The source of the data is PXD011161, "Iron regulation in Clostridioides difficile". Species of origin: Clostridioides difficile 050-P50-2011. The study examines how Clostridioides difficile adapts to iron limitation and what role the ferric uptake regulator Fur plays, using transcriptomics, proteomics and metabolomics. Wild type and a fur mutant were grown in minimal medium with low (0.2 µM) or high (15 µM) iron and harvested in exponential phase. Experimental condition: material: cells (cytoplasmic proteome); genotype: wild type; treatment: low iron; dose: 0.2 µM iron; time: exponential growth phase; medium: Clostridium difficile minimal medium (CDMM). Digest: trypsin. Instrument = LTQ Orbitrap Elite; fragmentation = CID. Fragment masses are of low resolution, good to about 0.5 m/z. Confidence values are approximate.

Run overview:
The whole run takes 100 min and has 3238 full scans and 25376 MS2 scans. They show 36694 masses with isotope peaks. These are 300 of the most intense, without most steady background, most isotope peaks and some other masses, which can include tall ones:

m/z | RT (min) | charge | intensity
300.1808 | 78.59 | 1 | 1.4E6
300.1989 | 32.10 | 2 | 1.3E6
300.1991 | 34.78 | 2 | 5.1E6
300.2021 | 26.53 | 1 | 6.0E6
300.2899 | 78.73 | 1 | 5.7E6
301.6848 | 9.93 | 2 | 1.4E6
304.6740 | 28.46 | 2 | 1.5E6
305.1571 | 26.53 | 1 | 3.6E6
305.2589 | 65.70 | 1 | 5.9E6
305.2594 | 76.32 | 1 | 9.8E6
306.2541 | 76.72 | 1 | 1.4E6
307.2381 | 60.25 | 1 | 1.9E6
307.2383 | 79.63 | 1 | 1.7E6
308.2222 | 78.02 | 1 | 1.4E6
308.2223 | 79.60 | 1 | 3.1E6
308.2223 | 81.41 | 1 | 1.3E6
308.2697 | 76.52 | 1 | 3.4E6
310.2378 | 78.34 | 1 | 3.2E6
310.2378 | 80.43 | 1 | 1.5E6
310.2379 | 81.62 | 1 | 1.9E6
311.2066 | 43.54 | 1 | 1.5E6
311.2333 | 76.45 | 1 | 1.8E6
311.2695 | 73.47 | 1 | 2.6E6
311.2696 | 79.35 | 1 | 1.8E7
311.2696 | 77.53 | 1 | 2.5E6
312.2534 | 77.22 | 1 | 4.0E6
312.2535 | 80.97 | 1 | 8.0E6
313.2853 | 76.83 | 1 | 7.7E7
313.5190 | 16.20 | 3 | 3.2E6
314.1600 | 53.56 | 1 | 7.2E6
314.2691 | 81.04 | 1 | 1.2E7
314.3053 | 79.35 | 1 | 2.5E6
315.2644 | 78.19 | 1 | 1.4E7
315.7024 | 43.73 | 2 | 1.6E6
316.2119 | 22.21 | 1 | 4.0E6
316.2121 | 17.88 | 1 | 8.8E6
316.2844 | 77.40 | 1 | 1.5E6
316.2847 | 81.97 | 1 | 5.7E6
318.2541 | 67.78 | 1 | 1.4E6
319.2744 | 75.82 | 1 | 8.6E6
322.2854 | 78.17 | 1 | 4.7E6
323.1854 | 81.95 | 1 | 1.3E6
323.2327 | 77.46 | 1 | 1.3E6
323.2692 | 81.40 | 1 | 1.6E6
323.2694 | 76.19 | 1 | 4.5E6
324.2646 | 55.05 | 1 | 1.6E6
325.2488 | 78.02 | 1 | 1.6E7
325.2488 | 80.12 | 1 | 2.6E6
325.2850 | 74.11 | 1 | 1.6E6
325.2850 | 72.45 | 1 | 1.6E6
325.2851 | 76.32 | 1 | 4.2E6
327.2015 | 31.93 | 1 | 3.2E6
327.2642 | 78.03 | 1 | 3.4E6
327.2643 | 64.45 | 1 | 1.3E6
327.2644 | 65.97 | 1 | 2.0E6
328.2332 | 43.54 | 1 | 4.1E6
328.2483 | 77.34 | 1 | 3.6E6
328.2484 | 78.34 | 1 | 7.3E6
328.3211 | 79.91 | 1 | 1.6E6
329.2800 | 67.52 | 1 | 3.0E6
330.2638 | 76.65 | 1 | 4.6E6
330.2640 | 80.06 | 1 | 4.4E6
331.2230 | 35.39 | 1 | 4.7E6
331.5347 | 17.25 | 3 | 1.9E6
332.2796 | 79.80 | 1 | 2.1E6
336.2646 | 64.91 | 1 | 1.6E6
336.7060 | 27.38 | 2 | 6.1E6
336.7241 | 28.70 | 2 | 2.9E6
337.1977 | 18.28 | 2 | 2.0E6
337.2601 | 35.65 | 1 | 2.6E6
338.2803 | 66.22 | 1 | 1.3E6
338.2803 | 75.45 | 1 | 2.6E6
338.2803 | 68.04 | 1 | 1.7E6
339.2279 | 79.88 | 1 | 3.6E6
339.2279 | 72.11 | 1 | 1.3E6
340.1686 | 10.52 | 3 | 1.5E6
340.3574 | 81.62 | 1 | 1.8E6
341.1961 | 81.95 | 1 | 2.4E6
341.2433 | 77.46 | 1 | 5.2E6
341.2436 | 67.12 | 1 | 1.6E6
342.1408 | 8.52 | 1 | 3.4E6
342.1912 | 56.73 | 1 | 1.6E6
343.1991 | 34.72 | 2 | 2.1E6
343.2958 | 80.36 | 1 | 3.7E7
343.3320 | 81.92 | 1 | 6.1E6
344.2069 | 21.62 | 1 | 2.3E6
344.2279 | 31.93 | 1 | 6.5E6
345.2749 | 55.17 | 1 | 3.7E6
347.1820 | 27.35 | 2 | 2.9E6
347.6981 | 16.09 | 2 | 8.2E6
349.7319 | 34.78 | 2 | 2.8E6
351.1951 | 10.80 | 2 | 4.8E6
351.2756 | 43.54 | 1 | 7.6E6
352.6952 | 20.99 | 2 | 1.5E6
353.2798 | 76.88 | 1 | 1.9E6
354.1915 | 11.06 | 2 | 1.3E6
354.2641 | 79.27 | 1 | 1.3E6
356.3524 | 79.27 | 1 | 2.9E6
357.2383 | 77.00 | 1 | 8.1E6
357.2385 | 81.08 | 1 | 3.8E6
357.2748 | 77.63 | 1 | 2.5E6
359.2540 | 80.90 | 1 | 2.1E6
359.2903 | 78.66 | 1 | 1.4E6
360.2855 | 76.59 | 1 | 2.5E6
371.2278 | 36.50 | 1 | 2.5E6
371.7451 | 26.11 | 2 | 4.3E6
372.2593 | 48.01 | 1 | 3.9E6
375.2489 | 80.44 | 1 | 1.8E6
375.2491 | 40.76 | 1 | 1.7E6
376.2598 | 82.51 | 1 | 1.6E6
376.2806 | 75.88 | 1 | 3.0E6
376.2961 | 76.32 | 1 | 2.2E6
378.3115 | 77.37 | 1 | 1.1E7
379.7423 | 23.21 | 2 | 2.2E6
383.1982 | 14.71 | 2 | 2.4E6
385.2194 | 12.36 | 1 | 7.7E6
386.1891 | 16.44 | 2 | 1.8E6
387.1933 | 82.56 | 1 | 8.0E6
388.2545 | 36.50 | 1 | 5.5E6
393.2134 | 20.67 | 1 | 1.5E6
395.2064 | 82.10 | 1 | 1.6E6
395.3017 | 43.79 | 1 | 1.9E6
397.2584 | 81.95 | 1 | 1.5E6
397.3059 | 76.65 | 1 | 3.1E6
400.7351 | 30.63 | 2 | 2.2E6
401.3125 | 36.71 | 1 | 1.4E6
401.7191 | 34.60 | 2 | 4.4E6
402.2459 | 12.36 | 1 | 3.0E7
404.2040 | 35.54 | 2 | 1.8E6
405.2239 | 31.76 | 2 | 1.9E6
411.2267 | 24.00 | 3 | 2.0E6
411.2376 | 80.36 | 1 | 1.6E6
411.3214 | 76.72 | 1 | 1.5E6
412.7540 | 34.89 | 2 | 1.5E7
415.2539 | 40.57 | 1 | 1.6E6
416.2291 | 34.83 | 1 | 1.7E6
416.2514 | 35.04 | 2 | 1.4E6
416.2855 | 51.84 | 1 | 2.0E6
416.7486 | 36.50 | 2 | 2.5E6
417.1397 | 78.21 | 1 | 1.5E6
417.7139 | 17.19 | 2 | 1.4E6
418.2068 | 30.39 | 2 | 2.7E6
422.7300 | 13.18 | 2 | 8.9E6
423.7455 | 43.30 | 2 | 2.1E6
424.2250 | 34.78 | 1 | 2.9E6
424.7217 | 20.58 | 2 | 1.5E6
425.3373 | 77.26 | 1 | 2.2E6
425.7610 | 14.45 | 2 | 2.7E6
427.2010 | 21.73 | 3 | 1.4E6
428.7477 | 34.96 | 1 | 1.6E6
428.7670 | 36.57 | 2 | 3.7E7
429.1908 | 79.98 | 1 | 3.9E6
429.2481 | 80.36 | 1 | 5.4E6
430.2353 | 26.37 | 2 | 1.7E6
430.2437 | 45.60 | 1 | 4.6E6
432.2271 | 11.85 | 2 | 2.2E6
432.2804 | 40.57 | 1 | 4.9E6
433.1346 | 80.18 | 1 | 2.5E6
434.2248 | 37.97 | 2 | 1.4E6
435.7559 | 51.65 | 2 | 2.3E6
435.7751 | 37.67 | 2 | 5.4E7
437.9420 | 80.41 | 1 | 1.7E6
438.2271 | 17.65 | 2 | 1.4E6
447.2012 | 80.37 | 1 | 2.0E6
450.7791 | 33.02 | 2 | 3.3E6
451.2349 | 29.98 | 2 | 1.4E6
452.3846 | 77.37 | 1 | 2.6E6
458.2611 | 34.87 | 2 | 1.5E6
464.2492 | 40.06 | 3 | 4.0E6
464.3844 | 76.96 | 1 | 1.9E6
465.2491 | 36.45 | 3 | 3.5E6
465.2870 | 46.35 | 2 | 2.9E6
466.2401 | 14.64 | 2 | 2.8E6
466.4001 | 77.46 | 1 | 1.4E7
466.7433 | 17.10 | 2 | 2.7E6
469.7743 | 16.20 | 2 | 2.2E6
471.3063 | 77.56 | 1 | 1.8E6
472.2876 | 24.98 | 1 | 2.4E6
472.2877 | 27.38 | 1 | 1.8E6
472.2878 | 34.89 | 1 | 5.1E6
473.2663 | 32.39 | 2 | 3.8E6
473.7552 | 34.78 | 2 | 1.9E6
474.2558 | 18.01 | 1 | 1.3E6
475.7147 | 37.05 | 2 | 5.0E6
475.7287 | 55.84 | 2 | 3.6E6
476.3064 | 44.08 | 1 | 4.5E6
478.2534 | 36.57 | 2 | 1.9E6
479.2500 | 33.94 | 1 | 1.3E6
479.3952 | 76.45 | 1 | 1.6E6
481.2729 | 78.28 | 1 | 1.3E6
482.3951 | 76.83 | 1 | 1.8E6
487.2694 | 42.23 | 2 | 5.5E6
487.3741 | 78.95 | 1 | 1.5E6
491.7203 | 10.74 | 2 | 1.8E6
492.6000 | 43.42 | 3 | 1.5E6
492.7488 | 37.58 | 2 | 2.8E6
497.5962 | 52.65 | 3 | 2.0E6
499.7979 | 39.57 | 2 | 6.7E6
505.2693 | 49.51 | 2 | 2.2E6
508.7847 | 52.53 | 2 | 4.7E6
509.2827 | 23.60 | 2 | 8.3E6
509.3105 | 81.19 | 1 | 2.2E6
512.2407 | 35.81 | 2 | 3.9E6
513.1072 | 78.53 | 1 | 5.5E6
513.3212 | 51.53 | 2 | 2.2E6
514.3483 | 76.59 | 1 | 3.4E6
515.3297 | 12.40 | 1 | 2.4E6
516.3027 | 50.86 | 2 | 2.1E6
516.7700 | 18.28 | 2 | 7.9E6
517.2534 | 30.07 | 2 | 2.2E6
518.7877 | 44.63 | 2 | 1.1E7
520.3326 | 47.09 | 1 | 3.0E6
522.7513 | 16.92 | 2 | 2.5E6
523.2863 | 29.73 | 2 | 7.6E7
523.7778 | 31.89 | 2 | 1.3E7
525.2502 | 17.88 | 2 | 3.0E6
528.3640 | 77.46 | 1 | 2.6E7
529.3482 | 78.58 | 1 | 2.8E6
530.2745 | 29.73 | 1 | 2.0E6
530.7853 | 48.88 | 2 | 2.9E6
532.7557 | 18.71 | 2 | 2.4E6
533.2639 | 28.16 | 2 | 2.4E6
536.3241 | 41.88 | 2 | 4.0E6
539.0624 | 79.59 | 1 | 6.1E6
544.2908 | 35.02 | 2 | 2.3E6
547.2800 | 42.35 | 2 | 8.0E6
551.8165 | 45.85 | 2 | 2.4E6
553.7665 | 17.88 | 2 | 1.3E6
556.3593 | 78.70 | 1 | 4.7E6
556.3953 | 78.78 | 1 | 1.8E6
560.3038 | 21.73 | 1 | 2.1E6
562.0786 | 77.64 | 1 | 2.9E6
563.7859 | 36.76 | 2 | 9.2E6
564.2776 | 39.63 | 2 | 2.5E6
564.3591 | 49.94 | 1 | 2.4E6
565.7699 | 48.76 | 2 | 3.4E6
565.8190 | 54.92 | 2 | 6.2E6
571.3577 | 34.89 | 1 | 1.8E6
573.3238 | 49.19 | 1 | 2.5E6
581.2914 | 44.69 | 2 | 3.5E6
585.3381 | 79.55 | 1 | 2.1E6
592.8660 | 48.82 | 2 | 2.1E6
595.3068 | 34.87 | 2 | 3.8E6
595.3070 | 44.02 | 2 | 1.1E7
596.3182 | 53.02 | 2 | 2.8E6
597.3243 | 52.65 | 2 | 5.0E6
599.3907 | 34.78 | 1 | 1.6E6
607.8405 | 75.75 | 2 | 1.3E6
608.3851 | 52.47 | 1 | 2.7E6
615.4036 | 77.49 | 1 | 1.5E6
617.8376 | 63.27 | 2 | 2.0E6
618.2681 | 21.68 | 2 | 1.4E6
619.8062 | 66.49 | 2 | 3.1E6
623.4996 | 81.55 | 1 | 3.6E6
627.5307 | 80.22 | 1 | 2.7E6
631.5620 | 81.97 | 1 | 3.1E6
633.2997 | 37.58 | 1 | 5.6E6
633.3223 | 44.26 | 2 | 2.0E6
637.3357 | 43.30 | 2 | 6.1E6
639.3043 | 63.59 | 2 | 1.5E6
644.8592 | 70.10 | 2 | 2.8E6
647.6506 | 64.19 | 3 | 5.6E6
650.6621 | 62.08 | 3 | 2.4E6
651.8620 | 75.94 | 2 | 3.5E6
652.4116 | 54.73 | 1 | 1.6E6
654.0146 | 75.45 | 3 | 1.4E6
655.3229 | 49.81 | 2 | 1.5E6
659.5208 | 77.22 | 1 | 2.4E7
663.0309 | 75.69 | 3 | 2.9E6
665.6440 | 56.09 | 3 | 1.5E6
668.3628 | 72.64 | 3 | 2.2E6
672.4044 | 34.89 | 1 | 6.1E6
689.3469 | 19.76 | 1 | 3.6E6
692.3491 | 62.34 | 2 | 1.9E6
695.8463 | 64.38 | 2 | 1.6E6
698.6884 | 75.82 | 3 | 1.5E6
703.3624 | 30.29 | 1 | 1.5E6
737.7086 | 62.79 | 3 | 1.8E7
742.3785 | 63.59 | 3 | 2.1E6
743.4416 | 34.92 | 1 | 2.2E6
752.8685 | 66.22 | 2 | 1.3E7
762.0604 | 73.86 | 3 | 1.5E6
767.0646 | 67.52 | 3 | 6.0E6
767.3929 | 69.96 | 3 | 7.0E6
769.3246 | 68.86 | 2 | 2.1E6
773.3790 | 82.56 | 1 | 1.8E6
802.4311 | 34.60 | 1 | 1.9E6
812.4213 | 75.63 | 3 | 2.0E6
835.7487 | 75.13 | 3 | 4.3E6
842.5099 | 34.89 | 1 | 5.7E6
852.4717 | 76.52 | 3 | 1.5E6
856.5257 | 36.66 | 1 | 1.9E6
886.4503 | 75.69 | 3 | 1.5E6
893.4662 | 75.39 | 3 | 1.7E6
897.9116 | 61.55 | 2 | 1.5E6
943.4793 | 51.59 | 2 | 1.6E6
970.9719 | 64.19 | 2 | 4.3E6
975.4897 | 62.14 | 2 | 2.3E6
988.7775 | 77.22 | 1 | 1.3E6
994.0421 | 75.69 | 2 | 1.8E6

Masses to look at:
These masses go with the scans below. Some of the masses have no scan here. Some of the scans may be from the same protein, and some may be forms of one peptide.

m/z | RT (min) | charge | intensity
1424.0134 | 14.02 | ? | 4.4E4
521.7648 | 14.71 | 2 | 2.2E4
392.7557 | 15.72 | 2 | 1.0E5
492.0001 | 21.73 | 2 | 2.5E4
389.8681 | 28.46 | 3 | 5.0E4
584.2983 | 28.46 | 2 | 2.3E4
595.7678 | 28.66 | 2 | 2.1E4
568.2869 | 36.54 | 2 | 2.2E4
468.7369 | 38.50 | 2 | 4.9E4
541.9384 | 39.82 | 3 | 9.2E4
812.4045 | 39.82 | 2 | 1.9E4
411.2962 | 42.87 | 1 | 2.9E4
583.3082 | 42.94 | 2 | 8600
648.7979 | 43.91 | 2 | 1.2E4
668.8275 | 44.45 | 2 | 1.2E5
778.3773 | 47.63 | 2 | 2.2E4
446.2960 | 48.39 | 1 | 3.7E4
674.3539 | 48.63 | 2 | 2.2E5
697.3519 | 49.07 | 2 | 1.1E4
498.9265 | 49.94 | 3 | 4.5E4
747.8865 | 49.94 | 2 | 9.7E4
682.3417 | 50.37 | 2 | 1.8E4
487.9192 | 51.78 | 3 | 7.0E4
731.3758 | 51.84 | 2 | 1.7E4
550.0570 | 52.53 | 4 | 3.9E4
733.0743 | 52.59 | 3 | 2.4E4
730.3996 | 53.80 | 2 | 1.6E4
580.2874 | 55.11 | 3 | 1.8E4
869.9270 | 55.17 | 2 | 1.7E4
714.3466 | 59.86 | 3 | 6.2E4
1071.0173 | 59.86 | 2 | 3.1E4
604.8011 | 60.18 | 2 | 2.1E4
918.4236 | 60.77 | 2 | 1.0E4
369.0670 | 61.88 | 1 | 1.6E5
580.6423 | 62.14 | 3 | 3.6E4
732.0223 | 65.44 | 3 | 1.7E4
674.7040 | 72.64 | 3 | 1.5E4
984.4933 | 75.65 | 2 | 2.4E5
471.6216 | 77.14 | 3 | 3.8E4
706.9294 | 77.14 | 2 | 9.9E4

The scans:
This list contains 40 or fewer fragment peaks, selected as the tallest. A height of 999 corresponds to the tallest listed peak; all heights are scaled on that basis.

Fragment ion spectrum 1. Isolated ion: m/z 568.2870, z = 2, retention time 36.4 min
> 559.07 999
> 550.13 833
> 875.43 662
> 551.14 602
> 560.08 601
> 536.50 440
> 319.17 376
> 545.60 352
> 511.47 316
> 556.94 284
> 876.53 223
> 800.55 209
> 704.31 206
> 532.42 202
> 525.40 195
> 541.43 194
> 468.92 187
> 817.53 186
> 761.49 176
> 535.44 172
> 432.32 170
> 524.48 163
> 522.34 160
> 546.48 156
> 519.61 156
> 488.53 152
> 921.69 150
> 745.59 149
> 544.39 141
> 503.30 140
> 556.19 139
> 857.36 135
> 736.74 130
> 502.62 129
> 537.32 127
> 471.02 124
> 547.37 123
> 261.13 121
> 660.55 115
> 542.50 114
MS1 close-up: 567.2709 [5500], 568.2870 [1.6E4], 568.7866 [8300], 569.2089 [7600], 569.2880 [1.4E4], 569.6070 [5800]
Marked peaks: 319.17: y3 | 432.32: y4 | 545.60: y5 | 660.55: y6 | 761.49: y7 | 875.43: y8 | 261.13: b2 | 704.31: b6 | 817.53: b7 | 800.55: b7-NH3 | 559.07: p-H2O++ | 546.48: y5 iso1 | 876.53: y8 iso1
Peptide matches:
1. IM(ox)NTDILN(deam)GK, 95%
From: Membrane protein (SAMEA1402399_02257, A0AB74QC27)

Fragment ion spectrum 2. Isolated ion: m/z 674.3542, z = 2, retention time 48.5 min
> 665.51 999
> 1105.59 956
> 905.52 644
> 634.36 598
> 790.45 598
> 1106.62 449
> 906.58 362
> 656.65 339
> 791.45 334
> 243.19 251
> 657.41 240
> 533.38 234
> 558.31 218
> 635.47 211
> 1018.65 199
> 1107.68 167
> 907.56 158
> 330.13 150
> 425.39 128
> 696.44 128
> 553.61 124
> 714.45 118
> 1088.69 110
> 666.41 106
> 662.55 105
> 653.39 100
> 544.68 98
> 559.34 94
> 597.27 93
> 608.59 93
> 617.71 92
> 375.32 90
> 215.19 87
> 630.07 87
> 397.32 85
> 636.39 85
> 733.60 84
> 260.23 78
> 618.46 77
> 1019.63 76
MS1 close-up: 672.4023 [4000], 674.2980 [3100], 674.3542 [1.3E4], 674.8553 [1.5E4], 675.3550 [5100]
Marked peaks: 260.23: y2 | 375.32: y3 | 533.38: y5 | 634.36: y6 | 733.60: y7 | 790.45: y8 | 905.52: y9 | 1018.65: y10 | 1105.59: y11 | 553.61: y11++ | 243.19: b2 | 330.13: b3 | 558.31: b5 | 714.45: b7 | 425.39: b4-H2O | 597.27: b6-H2O | 696.44: b7-H2O | 215.19: a2 | 1088.69: b11 or y11-NH3 | 665.51: p-H2O++ | 559.34: b5 iso1 | 635.47: y6 iso1 | 791.45: y8 iso1 | 906.58: y9 iso1 | 1019.63: y10 iso1 | 1106.62: y11 iso1
Peptide matches:
1. IESIDGVTSADLK, 99%
From: Multidrug efflux pump (CD630_24070, Q181Y9)

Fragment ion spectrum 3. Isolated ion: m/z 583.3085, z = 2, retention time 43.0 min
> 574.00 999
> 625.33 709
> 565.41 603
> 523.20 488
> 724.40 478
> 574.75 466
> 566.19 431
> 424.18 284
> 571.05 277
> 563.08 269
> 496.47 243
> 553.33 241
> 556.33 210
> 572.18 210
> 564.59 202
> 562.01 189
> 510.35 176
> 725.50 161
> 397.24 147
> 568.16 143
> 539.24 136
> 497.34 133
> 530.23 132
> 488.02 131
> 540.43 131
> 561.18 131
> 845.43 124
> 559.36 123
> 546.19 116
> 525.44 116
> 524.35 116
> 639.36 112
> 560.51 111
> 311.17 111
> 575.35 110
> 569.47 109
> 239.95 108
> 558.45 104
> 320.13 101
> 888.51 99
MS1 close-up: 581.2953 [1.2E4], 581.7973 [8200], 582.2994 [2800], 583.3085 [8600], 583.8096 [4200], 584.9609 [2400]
Marked peaks: 397.24: y3 | 496.47: y4 | 625.33: y5 | 724.40: y6 | 311.17: b3-H2O | 424.18: b4-H2O | 523.20: b5-H2O | 574.00: p-H2O++ | 524.35: b5-H2O iso1 | 725.50: y6 iso1
Peptide matches:
1. EQALVEVSYK, 90%
From: NUDIX family hydrolase (SAMEA1710456_02051, A0AAX3H078)

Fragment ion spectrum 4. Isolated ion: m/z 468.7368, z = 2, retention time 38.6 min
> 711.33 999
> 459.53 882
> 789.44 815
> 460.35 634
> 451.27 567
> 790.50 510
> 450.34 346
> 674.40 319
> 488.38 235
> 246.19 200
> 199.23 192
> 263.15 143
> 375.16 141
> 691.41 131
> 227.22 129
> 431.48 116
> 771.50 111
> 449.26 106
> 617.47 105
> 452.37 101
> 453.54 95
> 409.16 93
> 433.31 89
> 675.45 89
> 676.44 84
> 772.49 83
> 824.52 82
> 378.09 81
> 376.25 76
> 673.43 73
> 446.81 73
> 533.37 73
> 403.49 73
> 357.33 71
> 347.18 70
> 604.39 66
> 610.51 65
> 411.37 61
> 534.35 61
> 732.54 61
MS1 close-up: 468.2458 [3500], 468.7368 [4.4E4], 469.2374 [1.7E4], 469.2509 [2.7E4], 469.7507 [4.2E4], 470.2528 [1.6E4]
Marked peaks: 246.19: y2 | 375.16: y3 | 488.38: y4 | 617.47: y5 | 674.40: y6 | 789.44: y7 | 263.15: b2 | 449.26: b4 | 691.41: b6 | 357.33: y3-H2O | 771.50: y7-H2O | 673.43: b6-H2O | 459.53: p-H2O++ | 675.45: y6 iso1
Peptide matches:
1. FN(deam)GEIEVK, 99%
From: Glyceraldehyde-3-phosphate dehydrogenase (gapA, A0A031WJM9)

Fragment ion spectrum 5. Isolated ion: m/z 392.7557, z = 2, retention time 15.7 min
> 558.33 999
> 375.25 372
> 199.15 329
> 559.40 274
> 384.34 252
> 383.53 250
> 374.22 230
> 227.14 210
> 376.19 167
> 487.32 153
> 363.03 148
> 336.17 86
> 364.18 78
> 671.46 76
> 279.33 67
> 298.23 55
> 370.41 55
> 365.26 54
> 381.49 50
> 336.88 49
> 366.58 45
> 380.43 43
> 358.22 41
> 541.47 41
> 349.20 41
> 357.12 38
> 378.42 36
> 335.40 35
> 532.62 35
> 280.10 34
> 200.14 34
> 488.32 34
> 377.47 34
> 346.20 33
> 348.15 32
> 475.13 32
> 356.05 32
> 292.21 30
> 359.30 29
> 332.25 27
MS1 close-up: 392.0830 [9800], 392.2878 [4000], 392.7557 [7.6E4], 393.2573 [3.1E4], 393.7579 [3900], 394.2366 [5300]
Marked peaks: 487.32: y4 | 558.33: y5 | 671.46: y6 | 336.17: y6++ | 298.23: b3 | 199.15: a2 | 227.14: b2 or y2-NH3 | 383.53: p-H2O++ | 488.32: y4 iso1 | 559.40: y5 iso1
Peptide matches:
1. LLASRPK, 90%
From: Membrane protein (SAMEA1710456_02753, A0AAX3H3I9)

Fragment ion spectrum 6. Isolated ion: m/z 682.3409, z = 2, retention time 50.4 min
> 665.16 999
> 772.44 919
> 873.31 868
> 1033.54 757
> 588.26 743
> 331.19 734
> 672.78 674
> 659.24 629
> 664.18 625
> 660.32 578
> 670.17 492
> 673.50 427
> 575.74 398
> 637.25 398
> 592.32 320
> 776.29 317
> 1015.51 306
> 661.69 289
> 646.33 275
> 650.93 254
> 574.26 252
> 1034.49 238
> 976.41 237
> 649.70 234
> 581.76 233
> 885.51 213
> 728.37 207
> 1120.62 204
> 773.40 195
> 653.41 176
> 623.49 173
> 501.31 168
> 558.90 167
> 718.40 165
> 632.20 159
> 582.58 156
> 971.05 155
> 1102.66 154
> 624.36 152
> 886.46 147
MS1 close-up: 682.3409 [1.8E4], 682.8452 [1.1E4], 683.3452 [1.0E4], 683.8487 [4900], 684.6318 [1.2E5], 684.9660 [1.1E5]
Marked peaks: 331.19: y3 | 501.31: y5 | 588.26: y6 | 659.24: y7 | 772.44: y8 | 885.51: y9 | 581.76: y11++ | 592.32: b5 | 776.29: b7 | 976.41: b9 | 1033.54: b10 | 1120.62: b11 | 574.26: b5-H2O | 673.50: p-H2O++ | 773.40: y8 iso1 | 886.46: y9 iso1 | 1034.49: b10 iso1
Peptide matches:
1. SDM(ox)EIIASLGSPK, 99%
From: Membrane protein (SAMEA1402399_02257, A0AB74QC27)

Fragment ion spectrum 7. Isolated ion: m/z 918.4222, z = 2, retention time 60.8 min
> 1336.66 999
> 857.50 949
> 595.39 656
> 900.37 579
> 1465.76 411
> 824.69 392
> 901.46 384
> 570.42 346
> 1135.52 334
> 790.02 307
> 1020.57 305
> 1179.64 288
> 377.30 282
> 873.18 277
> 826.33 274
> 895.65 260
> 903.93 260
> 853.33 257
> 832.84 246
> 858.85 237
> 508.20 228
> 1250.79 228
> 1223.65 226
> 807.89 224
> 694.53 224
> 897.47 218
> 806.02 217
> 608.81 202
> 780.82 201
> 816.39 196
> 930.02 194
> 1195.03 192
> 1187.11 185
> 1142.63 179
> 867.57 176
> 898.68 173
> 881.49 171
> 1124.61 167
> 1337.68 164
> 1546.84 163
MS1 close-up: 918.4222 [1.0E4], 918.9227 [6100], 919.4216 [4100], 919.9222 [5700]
Marked peaks: 377.30: y3 | 508.20: y4 | 595.39: y5 | 694.53: y6 | 857.50: y7 | 1020.57: y8 | 1135.52: y9 | 1336.66: y11 | 1465.76: y12 | 790.02: y13++ | 816.39: b8 | 1142.63: b10 | 824.69: y14-H2O++ | 1124.61: b10-H2O | 1223.65: b11-H2O | 1337.68: y11 iso1
Peptide matches:
1. GLSLESNDYYVSMTEK, 99%
From: Multidrug efflux pump (CD630_24070, Q181Y9)

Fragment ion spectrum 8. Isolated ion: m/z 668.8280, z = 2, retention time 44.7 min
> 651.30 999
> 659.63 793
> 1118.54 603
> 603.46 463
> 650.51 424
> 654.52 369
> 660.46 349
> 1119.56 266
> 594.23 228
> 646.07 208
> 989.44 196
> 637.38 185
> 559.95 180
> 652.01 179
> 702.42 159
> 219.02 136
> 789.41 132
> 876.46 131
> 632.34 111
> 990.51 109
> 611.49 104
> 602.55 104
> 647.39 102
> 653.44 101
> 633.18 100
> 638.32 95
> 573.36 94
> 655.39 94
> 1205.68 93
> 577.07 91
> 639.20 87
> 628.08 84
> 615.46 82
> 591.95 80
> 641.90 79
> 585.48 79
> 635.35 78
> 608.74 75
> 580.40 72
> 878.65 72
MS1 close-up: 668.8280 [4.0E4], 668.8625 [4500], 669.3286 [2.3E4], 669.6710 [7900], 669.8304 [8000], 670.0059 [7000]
Marked peaks: 219.02: y2 | 635.35: y6 | 573.36: b5 | 702.42: b6 | 789.41: b7 | 876.46: b8 | 989.44: b9 | 1118.54: b10 | 559.95: b10++ | 1205.68: b11 | 603.46: b11++ or y11-H2O++ | 659.63: p-H2O++ | 990.51: b9 iso1 | 1119.56: b10 iso1
Peptide matches:
1. LKDSEESSLESI, 99%
From: DMT family transporter (KRQ00_002855, A0A9P4DAB5)

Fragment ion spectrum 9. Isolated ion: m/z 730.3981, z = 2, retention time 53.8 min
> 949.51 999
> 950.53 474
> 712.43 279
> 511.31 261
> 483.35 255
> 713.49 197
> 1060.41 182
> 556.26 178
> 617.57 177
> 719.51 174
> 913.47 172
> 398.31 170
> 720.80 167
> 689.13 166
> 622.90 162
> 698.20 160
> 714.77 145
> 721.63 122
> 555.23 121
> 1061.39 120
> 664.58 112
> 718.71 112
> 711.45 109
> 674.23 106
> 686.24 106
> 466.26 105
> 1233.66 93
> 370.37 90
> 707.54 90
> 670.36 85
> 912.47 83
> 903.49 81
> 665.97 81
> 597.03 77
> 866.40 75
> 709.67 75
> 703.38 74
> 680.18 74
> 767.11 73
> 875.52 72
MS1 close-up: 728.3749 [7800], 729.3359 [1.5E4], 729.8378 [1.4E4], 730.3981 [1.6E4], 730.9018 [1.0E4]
Marked peaks: 689.13: y6 | 949.51: y8 | 1233.66: y12 | 617.57: y12++ | 398.31: b5 | 511.31: b6 | 370.37: a5 | 483.35: a6 | 950.53: y8 iso1
Peptide matches:
1. ILGGGLPYESAVQR, 90%
From: NUDIX family hydrolase (SAMEA1710456_02051, A0AAX3H078)

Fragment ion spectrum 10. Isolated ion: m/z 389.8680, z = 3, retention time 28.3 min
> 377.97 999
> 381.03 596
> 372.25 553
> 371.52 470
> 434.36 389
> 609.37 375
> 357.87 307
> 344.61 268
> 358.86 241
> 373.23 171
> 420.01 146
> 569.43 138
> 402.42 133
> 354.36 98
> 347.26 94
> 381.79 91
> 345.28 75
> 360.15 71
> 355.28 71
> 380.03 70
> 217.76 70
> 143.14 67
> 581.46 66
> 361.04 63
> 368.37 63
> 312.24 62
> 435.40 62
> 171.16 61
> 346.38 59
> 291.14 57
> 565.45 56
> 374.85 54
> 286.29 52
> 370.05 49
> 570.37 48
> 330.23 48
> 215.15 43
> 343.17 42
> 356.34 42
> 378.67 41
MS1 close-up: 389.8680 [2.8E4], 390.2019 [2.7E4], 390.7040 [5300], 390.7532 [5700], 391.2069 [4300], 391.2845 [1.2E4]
Marked peaks: 347.26: y3 | 434.36: y4 | 581.46: y5 | 420.01: y7++ | 312.24: b3-H2O | 569.43: b5-H2O | 402.42: b7-H2O++ | 435.40: y4 iso1 | 570.37: b5-H2O iso1
Peptide matches:
1. EAEKEFSSIK, 98%
From: Multidrug efflux pump (CD630_24070, Q181Y9)

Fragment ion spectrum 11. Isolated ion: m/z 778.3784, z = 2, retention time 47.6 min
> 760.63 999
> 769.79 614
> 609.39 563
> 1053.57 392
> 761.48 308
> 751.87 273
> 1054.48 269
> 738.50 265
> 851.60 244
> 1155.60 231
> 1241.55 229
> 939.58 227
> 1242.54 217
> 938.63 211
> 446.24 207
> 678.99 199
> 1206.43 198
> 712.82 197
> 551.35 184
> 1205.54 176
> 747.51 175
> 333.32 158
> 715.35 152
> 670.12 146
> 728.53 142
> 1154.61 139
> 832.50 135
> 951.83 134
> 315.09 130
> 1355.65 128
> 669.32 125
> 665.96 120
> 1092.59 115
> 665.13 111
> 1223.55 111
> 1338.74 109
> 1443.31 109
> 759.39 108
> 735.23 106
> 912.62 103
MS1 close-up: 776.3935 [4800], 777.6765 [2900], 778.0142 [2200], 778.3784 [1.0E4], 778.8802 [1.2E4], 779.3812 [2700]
Marked peaks: 333.32: y3 | 446.24: y4 | 609.39: y5 | 738.50: y6 | 851.60: y7 | 938.63: y8 | 1053.57: y9 | 1154.61: y10 | 1241.55: y11 | 1355.65: y12 | 315.09: b3 | 1223.55: b11 | 1338.74: y12-NH3 | 1092.59: b10-H2O | 1205.54: b11-H2O | 769.79: p-H2O++ | 1054.48: y9 iso1 | 1242.54: y11 iso1
Peptide matches:
1. ISNSTDSIEYIEGK, 99%
From: Magnesium transporter (CD630_14250, Q18BU8)

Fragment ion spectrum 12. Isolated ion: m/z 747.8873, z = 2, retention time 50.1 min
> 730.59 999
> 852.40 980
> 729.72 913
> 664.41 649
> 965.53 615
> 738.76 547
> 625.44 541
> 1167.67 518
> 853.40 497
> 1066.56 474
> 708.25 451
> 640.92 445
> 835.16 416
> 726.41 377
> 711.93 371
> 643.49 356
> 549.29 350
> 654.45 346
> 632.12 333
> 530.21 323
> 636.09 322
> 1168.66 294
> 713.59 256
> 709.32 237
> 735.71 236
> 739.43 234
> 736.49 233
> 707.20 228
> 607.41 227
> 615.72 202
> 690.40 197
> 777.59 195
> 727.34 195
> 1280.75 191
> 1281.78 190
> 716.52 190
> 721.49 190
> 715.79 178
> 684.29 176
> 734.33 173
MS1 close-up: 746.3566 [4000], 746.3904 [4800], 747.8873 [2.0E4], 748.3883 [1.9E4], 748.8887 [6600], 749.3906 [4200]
Marked peaks: 549.29: y5 | 664.41: y6 | 852.40: y8 | 965.53: y9 | 1066.56: y10 | 1167.67: y11 | 1280.75: y12 | 640.92: y12++ | 643.49: b6 | 734.33: y7-NH3 | 625.44: b6-H2O | 716.52: a7 | 738.76: p-H2O++ | 853.40: y8 iso1 | 1168.66: y11 iso1 | 1281.78: y12 iso1
Peptide matches:
1. TLITTLTSDSNNSK, 99%
From: Multidrug efflux pump (CD630_24070, Q181Y9)

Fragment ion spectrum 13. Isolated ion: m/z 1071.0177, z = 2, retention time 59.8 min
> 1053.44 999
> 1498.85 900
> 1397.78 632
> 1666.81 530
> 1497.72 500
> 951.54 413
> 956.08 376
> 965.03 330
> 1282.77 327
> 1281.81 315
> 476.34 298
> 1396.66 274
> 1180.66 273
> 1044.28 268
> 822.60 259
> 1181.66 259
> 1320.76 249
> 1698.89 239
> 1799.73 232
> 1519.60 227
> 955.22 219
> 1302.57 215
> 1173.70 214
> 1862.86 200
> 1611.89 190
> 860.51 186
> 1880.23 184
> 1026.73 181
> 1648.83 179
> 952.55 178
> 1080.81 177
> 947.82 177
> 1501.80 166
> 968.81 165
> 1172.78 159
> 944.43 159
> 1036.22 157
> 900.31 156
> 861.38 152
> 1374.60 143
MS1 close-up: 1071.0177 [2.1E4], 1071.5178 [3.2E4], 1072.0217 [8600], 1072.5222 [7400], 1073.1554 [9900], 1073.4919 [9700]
Marked peaks: 476.34: y4 | 822.60: y7 | 951.54: y8 | 1180.66: y10 | 1281.81: y11 | 1396.66: y12 | 1497.72: y13 | 900.31: y16++ | 860.51: b8 | 944.43: b9-NH3 | 1302.57: b12-NH3 | 1501.80: b14-NH3 | 1648.83: b15-NH3 | 1862.86: b17-NH3 | 952.55: y8 iso1
Peptide matches:
1. NVETSLTDTTQEAQFTIDK, 99%
From: Multidrug efflux pump (CD630_24070, Q181Y9)

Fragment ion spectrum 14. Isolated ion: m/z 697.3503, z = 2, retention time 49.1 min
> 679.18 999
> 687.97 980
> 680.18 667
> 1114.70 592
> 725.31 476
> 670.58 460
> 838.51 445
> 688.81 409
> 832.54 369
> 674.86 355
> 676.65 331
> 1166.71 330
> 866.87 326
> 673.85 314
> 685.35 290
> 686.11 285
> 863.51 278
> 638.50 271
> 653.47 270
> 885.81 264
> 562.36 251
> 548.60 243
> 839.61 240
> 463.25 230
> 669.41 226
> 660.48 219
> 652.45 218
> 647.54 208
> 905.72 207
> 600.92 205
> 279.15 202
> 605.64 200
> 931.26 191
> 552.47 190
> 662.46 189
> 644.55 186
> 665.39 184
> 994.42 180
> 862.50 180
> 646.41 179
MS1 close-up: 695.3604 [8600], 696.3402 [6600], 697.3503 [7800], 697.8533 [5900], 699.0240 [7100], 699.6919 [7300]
Marked peaks: 463.25: y4 | 562.36: y5 | 725.31: y6 | 838.51: y7 | 1166.71: y10 | 669.41: b6 | 832.54: b7 | 652.45: b6-NH3 | 839.61: y7 iso1
Peptide matches:
1. NLDNVIYVNDSK, 90%
From: UDP-N-acetylmuramoylalanine--D-glutamate ligase (murD, Q182Y7)

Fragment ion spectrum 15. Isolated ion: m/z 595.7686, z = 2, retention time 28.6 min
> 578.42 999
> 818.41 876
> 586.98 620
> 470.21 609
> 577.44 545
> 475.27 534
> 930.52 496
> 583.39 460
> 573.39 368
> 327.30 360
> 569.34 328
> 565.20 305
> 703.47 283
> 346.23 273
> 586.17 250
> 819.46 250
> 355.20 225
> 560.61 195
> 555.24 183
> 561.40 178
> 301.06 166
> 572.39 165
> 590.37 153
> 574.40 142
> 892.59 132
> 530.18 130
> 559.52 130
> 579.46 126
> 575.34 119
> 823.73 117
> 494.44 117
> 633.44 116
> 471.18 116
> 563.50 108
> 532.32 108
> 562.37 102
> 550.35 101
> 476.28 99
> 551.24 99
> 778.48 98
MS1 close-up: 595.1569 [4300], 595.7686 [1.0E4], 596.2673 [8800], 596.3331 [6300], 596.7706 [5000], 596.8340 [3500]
Marked peaks: 346.23: y3 | 475.27: y4 | 590.37: y5 | 703.47: y6 | 818.41: y7 | 355.20: b4-H2O | 470.21: b5-H2O | 586.98: p-H2O++ | 471.18: b5-H2O iso1 | 476.28: y4 iso1 | 819.46: y7 iso1
Peptide matches:
1. ESGVDIDEGNR, 99%
From: Phosphoribosylformylglycinamidine cyclo-ligase (purG, A0AB74QG37)

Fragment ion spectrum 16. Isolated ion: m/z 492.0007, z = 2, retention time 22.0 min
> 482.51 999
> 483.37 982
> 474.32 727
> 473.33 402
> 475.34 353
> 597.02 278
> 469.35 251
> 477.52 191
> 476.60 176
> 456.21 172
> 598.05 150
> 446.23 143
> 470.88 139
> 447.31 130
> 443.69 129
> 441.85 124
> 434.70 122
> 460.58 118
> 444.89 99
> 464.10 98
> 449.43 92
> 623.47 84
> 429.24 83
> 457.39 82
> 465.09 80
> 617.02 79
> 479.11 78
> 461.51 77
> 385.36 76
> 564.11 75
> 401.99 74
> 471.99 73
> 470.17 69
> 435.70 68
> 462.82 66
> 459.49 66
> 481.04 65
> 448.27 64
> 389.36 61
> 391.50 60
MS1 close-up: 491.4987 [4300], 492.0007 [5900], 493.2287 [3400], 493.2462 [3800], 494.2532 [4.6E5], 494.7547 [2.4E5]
Marked peaks: none
Peptide matches: no peptide assigned

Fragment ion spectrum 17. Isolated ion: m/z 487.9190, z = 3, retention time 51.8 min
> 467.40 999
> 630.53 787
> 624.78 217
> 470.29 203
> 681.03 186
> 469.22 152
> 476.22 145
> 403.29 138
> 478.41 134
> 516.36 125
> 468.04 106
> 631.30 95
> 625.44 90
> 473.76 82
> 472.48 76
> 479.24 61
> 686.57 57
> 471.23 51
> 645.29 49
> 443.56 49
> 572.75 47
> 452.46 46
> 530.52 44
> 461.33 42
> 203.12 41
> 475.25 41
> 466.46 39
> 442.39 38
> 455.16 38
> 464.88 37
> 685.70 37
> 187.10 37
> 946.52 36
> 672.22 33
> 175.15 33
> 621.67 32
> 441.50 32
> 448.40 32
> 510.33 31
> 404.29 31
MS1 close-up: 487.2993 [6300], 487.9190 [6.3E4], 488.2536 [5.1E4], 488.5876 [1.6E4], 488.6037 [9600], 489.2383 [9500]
Marked peaks: 403.29: y3 | 516.36: y4 | 645.29: y5 | 572.75: y9++ | 630.53: y10++ | 681.03: y11++ | 203.12: b2 | 946.52: b8 | 473.76: b8++ | 530.52: b9++ | 404.29: y3 iso1
Peptide matches:
1. TTDEIEKEIIDR, 99%
From: Multidrug efflux pump (CD630_24070, Q181Y9)

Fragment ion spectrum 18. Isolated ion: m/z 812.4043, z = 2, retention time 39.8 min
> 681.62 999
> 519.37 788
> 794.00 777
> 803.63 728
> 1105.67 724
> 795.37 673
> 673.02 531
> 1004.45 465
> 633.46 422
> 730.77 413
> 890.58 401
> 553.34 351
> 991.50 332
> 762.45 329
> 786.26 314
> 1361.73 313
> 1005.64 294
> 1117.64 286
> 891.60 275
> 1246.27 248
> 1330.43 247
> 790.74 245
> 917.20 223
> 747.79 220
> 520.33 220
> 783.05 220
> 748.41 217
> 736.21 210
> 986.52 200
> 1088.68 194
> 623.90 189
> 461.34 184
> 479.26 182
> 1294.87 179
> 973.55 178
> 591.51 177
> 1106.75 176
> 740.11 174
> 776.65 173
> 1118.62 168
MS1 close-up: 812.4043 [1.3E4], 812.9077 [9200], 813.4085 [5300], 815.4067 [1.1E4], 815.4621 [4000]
Marked peaks: 519.37: y4 | 633.46: y5 | 762.45: y6 | 890.58: y7 | 1004.45: y8 | 1117.64: y9 | 623.90: y10++ | 1361.73: y11 | 681.62: y11++ | 991.50: b8 | 1105.67: b9 | 553.34: b9++ | 1330.43: b11 | 986.52: y8-H2O | 973.55: b8-H2O | 1088.68: b9-NH3 | 479.26: a4 | 803.63: p-H2O++ | 520.33: y4 iso1 | 891.60: y7 iso1 | 1005.64: y8 iso1 | 1106.75: b9 iso1 | 1118.62: y9 iso1
Peptide matches:
1. YVDELNKENPQFK, 99%
From: Multidrug efflux pump (CD630_24070, Q181Y9)

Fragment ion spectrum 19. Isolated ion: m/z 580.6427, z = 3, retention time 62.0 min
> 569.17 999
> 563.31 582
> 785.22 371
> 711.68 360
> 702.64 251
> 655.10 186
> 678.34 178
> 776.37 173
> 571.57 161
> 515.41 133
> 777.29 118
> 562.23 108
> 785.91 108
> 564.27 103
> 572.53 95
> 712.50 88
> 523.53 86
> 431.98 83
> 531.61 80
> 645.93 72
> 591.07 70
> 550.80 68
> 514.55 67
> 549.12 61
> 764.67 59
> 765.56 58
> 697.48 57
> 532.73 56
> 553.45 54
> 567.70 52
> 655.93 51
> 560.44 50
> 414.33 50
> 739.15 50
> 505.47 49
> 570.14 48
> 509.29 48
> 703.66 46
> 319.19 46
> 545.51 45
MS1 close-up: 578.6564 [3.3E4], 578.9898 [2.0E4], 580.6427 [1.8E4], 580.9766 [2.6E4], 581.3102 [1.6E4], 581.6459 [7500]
Marked peaks: 515.41: y5 | 678.34: y6 | 591.07: y11++ | 655.10: y12++ | 711.68: y13++ | 785.22: y14++ | 319.19: b3 | 560.44: b5 | 531.61: b10++
Peptide matches:
1. GNFLKPFGNSYSPAIK, 90%
From: Membrane protein (SAMEA1710456_02753, A0AAX3H3I9)

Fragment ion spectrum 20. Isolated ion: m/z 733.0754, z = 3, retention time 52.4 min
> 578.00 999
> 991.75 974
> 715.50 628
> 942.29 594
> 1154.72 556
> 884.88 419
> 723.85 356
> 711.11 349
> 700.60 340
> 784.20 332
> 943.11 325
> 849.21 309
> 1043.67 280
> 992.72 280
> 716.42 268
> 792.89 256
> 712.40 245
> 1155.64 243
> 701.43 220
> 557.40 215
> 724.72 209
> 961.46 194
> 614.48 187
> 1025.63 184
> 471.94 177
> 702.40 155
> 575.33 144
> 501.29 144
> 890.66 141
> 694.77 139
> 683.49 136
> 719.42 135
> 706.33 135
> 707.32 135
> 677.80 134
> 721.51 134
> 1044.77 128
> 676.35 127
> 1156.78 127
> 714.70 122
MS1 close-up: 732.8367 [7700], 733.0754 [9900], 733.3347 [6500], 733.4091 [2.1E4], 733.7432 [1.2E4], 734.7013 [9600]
Marked peaks: 557.40: y5 | 471.94: y9++ | 1154.72: y11 | 578.00: y11++ | 792.89: y15++ | 849.21: y16++ | 884.88: y17++ | 942.29: y18++ | 991.75: y19++ | 501.29: b5 | 614.48: b6 | 1043.67: b10 | 721.51: b14++ | 719.42: y14-H2O++ | 1025.63: b10-H2O | 712.40: b14-H2O++ | 1044.77: b10 iso1 | 1155.64: y11 iso1
Peptide matches:
1. SKVDALQTSLPDDAAKPTVLK, 99%
From: Multidrug efflux pump (CD630_24070, Q181Y9)

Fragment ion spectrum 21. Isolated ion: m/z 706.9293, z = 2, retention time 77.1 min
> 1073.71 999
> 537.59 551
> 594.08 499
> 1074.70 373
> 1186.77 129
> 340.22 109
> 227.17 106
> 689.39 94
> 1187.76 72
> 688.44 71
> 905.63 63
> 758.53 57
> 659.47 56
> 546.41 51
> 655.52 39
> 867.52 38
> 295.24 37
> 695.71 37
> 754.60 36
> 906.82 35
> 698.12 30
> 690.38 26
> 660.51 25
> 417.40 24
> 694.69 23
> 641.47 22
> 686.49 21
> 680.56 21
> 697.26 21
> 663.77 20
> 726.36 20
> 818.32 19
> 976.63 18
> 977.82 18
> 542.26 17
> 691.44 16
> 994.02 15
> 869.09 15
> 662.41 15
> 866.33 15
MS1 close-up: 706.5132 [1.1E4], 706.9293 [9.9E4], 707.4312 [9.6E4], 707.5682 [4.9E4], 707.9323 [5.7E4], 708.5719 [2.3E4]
Marked peaks: 417.40: y3 | 546.41: y4 | 659.47: y5 | 758.53: y6 | 905.63: y7 | 1073.71: y9 | 537.59: y9++ | 1186.77: y10 | 594.08: y10++ | 227.17: b2 | 340.22: b3 | 655.52: b6 | 754.60: b7 | 867.52: b8 | 698.12: p-H2O++ | 660.51: y5 iso1 | 906.82: y7 iso1 | 1074.70: y9 iso1 | 1187.76: y10 iso1
Peptide matches:
1. LIIPAFVLEELR, 99%
From: Membrane protein (CD630_00290, Q18CB1)

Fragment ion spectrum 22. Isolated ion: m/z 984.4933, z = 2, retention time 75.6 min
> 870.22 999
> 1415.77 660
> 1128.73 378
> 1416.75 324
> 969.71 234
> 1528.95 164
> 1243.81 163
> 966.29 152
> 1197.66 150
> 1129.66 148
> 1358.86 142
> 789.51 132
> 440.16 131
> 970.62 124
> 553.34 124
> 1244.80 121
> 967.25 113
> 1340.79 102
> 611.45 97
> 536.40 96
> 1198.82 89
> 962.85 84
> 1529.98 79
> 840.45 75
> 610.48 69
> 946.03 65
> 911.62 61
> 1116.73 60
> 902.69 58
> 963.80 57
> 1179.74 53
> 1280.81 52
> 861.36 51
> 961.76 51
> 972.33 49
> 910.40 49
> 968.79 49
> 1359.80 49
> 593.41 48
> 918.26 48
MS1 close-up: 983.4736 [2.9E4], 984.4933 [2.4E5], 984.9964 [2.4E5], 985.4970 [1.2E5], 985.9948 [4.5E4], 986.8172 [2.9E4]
Marked peaks: 789.51: y7 | 902.69: y8 | 1128.73: y10 | 1243.81: y11 | 1358.86: y12 | 1415.77: y13 | 1528.95: y14 | 870.22: y16++ | 440.16: b4 | 553.34: b5 | 610.48: b6 | 840.45: b8 | 1179.74: b11 | 1280.81: b12 | 1340.79: y12-H2O | 918.26: y17-H2O++ | 536.40: b5-NH3 | 593.41: b6-NH3 | 1129.66: y10 iso1 | 1244.80: y11 iso1 | 1359.80: y12 iso1 | 1416.75: y13 iso1 | 1529.98: y14 iso1
Peptide matches:
1. DNPLLGDDPELTLEEAVK, 99%
From: Flagellar M-ring protein (fliF, Q18CY4)

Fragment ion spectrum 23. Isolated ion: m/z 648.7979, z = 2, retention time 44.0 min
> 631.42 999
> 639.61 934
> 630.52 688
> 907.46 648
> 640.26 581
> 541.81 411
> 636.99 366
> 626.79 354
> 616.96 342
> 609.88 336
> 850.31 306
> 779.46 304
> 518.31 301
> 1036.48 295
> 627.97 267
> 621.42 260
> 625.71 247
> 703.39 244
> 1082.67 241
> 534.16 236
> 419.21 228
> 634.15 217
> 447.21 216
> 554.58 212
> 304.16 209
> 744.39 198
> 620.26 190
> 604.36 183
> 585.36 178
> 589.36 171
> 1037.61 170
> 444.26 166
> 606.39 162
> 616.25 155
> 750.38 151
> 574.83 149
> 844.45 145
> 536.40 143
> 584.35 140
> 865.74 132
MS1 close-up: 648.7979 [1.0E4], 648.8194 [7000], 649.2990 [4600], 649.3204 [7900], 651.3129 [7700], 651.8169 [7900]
Marked peaks: 304.16: y2 | 419.21: y3 | 518.31: y4 | 589.36: y5 | 703.39: y6 | 850.31: y7 | 907.46: y8 | 1036.48: y9 | 447.21: b4 | 779.46: b7 | 639.61: p-H2O++ | 1037.61: y9 iso1
Peptide matches:
1. M(ox)IEGFNAVDER, 99%
From: Phosphoribosylformylglycinamidine cyclo-ligase (purG, A0AB74QG37)

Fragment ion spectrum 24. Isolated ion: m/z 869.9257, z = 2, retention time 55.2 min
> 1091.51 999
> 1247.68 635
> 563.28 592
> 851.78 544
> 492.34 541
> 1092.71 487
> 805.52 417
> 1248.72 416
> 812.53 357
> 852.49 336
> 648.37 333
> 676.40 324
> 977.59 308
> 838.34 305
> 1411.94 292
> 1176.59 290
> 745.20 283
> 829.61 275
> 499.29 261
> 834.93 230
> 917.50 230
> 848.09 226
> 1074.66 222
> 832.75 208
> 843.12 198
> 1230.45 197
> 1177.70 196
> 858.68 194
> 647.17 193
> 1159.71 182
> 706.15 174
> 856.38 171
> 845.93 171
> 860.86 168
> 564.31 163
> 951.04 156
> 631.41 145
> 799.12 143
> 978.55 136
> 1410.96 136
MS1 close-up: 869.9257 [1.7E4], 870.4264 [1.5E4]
Marked peaks: 492.34: y4 | 563.28: y5 | 676.40: y6 | 805.52: y7 | 977.59: y9 | 1091.51: y10 | 1247.68: y12 | 1410.96: y13 | 706.15: y13++ | 648.37: b6 | 1176.59: b11 | 1074.66: y10-NH3 | 631.41: b6-NH3 | 917.50: b9-NH3 | 860.86: p-H2O++ | 564.31: y5 iso1 | 978.55: y9 iso1 | 1092.71: y10 iso1 | 1177.70: b11 iso1 | 1248.72: y12 iso1
Peptide matches:
1. AQEYGVNTAEIAGM(ox)LR, 99%
From: Multidrug efflux pump (CD630_24070, Q181Y9)

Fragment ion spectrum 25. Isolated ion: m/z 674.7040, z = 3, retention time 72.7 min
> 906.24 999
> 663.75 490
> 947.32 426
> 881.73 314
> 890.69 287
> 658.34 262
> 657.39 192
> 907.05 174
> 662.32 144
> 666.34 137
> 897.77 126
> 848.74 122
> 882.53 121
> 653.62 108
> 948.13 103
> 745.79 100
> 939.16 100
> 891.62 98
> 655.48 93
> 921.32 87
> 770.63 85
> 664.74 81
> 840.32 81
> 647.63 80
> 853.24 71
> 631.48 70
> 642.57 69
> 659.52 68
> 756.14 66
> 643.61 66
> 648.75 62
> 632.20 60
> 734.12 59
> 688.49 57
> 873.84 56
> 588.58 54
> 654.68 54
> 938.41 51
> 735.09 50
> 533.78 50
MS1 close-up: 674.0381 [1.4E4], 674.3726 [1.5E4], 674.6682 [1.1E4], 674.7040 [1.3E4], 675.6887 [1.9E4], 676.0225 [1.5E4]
Marked peaks: none
Peptide matches: unassigned

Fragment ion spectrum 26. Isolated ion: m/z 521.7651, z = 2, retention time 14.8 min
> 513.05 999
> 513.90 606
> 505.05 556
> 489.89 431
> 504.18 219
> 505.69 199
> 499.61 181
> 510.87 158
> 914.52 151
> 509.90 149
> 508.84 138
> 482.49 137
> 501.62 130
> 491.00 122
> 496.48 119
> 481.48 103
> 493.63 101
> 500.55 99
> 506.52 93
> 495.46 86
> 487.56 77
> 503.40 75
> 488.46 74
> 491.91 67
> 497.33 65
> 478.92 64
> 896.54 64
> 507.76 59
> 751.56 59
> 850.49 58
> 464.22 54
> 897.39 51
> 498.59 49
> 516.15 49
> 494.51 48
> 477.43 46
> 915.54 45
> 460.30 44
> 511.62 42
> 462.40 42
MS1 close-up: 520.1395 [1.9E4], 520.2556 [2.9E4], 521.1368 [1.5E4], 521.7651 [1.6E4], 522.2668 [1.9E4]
Marked peaks: 489.89: y4 | 751.56: y6 | 914.52: y7 | 513.05: p-H2O++ | 491.00: y4 iso1 | 915.54: y7 iso1
Peptide matches:
1. KYM(ox)NETIK, 95%
From: Membrane protein (CD630_00290, Q18CB1)

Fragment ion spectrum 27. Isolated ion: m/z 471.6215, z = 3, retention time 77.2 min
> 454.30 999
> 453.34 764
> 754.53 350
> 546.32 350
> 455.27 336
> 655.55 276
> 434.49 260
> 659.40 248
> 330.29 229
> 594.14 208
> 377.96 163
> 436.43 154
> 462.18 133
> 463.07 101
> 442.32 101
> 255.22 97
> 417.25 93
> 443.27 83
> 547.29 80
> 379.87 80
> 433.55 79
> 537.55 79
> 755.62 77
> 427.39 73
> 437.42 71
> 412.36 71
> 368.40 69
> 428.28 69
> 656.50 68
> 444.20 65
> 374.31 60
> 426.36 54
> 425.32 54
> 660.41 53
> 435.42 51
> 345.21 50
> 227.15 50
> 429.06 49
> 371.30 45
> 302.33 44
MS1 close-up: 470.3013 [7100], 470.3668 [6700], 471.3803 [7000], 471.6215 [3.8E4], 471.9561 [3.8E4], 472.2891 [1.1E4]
The same neutral mass as scan 21, in a different charge state and at about the same time. Shared peaks include scan 21's b2, b6, b7, y3, y4, y5, y9++ and y10++.
Marked peaks: 417.25: y3 | 546.32: y4 | 659.40: y5 | 330.29: y5++ | 379.87: y6++ | 453.34: y7++ | 537.55: y9++ | 594.14: y10++ | 227.15: b2 | 655.55: b6 | 754.53: b7 | 377.96: b7++ | 434.49: b8++ | 425.32: b8-H2O++ | 547.29: y4 iso1 | 656.50: b6 iso1 | 660.41: y5 iso1 | 755.62: b7 iso1
Peptide matches:
1. LIIPAFVLEELR, 99%
From: Membrane protein (CD630_00290, Q18CB1)

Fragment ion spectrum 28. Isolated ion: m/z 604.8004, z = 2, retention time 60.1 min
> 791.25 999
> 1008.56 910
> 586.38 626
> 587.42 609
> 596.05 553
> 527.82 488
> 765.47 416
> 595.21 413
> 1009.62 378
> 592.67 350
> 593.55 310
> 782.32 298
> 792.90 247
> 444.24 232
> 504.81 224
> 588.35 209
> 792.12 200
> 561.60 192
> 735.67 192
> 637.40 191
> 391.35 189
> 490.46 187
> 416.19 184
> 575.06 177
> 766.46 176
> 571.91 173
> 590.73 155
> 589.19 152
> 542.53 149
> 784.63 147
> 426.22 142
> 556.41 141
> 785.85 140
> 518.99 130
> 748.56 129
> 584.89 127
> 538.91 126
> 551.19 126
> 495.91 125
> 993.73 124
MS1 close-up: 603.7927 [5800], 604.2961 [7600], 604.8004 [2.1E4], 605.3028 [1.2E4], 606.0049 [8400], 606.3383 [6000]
Marked peaks: 391.35: y3 | 490.46: y4 | 637.40: y5 | 765.47: y6 | 1008.56: y8 | 504.81: y8++ | 561.60: y9++ | 444.24: b4 | 426.22: b4-H2O | 596.05: p-H2O++ | 766.46: y6 iso1 | 1009.62: y8 iso1
Peptide matches:
1. SLGWQFVDEK, 99%
From: YhgE/Pip domain-containing protein (KRQ00_002799, A0A9P3YSC2)

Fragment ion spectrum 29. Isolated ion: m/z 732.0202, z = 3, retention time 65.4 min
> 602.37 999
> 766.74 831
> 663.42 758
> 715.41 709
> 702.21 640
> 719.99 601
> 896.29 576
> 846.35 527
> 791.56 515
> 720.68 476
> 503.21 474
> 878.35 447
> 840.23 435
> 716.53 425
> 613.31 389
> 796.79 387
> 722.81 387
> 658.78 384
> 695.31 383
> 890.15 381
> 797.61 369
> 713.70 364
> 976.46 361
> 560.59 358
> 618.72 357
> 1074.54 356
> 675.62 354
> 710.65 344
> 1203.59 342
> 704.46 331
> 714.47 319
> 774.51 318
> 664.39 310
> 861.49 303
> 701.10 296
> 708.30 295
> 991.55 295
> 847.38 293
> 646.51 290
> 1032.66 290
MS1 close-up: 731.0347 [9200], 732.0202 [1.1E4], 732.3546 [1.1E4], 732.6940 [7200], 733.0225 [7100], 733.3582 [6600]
Marked peaks: 503.21: y5 | 602.37: y6 | 715.41: y7 | 560.59: y11++ | 791.56: y15++ | 1032.66: y20++ | 613.31: b6 | 796.79: b15++ | 846.35: y8 or b16++ | 716.53: y7 iso1
Peptide matches:
1. EAQQGVAYLDDGTMIVVDGGR, 90%
From: Membrane protein (CD630_00290, Q18CB1)

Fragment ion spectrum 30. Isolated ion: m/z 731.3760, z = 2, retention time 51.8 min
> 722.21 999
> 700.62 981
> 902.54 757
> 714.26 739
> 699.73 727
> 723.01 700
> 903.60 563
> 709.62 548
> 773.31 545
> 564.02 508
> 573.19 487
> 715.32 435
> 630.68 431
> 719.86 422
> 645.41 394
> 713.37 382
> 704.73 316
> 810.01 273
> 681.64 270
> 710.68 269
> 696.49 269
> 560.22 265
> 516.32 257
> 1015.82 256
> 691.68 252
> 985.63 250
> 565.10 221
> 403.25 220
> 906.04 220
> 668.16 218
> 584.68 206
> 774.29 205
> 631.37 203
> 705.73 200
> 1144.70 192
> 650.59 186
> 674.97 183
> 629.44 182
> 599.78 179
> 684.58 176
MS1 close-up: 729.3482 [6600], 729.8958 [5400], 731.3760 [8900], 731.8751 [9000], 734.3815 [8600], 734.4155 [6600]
The same neutral mass as scan 17, at another charge and at about the same time. The peaks in common include scan 17's y3, y4, y5 and y10++.
Marked peaks: 403.25: y3 | 516.32: y4 | 645.41: y5 | 773.31: y6 | 902.54: y7 | 1144.70: y9 | 630.68: y10++ | 560.22: b5 | 722.21: p-H2O++ | 774.29: y6 iso1 | 903.60: y7 iso1
Peptide matches:
1. TTDEIEKEIIDR, 99%
From: Multidrug efflux pump (CD630_24070, Q181Y9)

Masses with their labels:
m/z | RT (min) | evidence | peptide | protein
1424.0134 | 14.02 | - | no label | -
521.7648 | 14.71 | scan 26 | KYM(ox)NETIK | Membrane protein (Q18CB1)
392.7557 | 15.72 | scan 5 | LLASRPK | Membrane protein (A0AAX3H3I9)
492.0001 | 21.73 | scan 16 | no label | -
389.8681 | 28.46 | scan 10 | EAEKEFSSIK | Multidrug efflux pump (Q181Y9)
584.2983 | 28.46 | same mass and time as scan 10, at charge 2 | EAEKEFSSIK | Multidrug efflux pump (Q181Y9)
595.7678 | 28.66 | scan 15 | ESGVDIDEGNR | purG
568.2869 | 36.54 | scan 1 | IM(ox)NTDILN(deam)GK | Membrane protein (A0AB74QC27)
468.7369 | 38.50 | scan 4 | FN(deam)GEIEVK | gapA
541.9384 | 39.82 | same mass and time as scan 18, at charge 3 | YVDELNKENPQFK | Multidrug efflux pump (Q181Y9)
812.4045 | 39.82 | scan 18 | YVDELNKENPQFK | Multidrug efflux pump (Q181Y9)
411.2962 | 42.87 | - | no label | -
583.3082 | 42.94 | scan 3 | EQALVEVSYK | NUDIX family hydrolase (A0AAX3H078)
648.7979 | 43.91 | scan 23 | M(ox)IEGFNAVDER | purG
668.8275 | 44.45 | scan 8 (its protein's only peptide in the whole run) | LKDSEESSLESI | DMT family transporter (A0A9P4DAB5) (rests on one peptide)
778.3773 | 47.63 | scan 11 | ISNSTDSIEYIEGK | Magnesium transporter (Q18BU8)
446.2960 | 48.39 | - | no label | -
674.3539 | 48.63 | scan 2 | IESIDGVTSADLK | Multidrug efflux pump (Q181Y9)
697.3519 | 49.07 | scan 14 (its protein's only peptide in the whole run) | NLDNVIYVNDSK | murD (rests on one peptide)
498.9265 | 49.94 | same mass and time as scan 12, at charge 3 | TLITTLTSDSNNSK | Multidrug efflux pump (Q181Y9)
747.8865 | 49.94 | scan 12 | TLITTLTSDSNNSK | Multidrug efflux pump (Q181Y9)
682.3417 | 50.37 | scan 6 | SDM(ox)EIIASLGSPK | Membrane protein (A0AB74QC27)
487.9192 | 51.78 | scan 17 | TTDEIEKEIIDR | Multidrug efflux pump (Q181Y9)
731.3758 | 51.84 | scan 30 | TTDEIEKEIIDR | Multidrug efflux pump (Q181Y9)
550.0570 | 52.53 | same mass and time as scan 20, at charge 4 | SKVDALQTSLPDDAAKPTVLK | Multidrug efflux pump (Q181Y9)
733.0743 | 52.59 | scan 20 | SKVDALQTSLPDDAAKPTVLK | Multidrug efflux pump (Q181Y9)
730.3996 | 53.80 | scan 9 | ILGGGLPYESAVQR | NUDIX family hydrolase (A0AAX3H078)
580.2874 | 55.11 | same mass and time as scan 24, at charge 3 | AQEYGVNTAEIAGM(ox)LR | Multidrug efflux pump (Q181Y9)
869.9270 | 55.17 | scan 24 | AQEYGVNTAEIAGM(ox)LR | Multidrug efflux pump (Q181Y9)
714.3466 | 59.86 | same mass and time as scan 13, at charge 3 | NVETSLTDTTQEAQFTIDK | Multidrug efflux pump (Q181Y9)
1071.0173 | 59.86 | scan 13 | NVETSLTDTTQEAQFTIDK | Multidrug efflux pump (Q181Y9)
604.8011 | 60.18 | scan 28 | SLGWQFVDEK | YhgE/Pip domain-containing protein (A0A9P3YSC2)
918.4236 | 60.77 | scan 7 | GLSLESNDYYVSMTEK | Multidrug efflux pump (Q181Y9)
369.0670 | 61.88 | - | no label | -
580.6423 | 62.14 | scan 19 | GNFLKPFGNSYSPAIK | Membrane protein (A0AAX3H3I9)
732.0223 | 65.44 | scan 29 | EAQQGVAYLDDGTMIVVDGGR | Membrane protein (Q18CB1)
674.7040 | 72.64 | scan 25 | no label | -
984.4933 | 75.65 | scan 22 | DNPLLGDDPELTLEEAVK | fliF
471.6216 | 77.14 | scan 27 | LIIPAFVLEELR | Membrane protein (Q18CB1)
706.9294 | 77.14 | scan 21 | LIIPAFVLEELR | Membrane protein (Q18CB1)

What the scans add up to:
- Scans 1 and 6: 2 peptides of Membrane protein (SAMEA1402399_02257, A0AB74QC27). These scans cover residues 45-57 and 120-129 of its 368 residues.
- Scans 2, 7, 10, 12, 13, 17, 18, 20, 24 and 30: 9 peptides of Multidrug efflux pump (CD630_24070, Q181Y9). These scans cover residues 110-130, 166-178, 303-315, 567-582, 592-605, 621-632, 676-685, 689-707 and 710-725 of its 1044 residues.
- Scans 3 and 9: 2 peptides of NUDIX family hydrolase (SAMEA1710456_02051, A0AAX3H078). These scans cover residues 34-47 and 120-129 of its 147 residues.
- Scans 5 and 19: 2 peptides of Membrane protein (SAMEA1710456_02753, A0AAX3H3I9). These scans cover residues 261-267 and 277-292 of its 385 residues.
- Scans 15 and 23: 2 peptides of Phosphoribosylformylglycinamidine cyclo-ligase (purG, A0AB74QG37). These scans cover residues 6-16 and 281-291 of its 358 residues.
- Scans 21, 26, 27 and 29: 3 peptides of Membrane protein (CD630_00290, Q18CB1). These scans cover residues 196-207 and 315-343 of its 364 residues.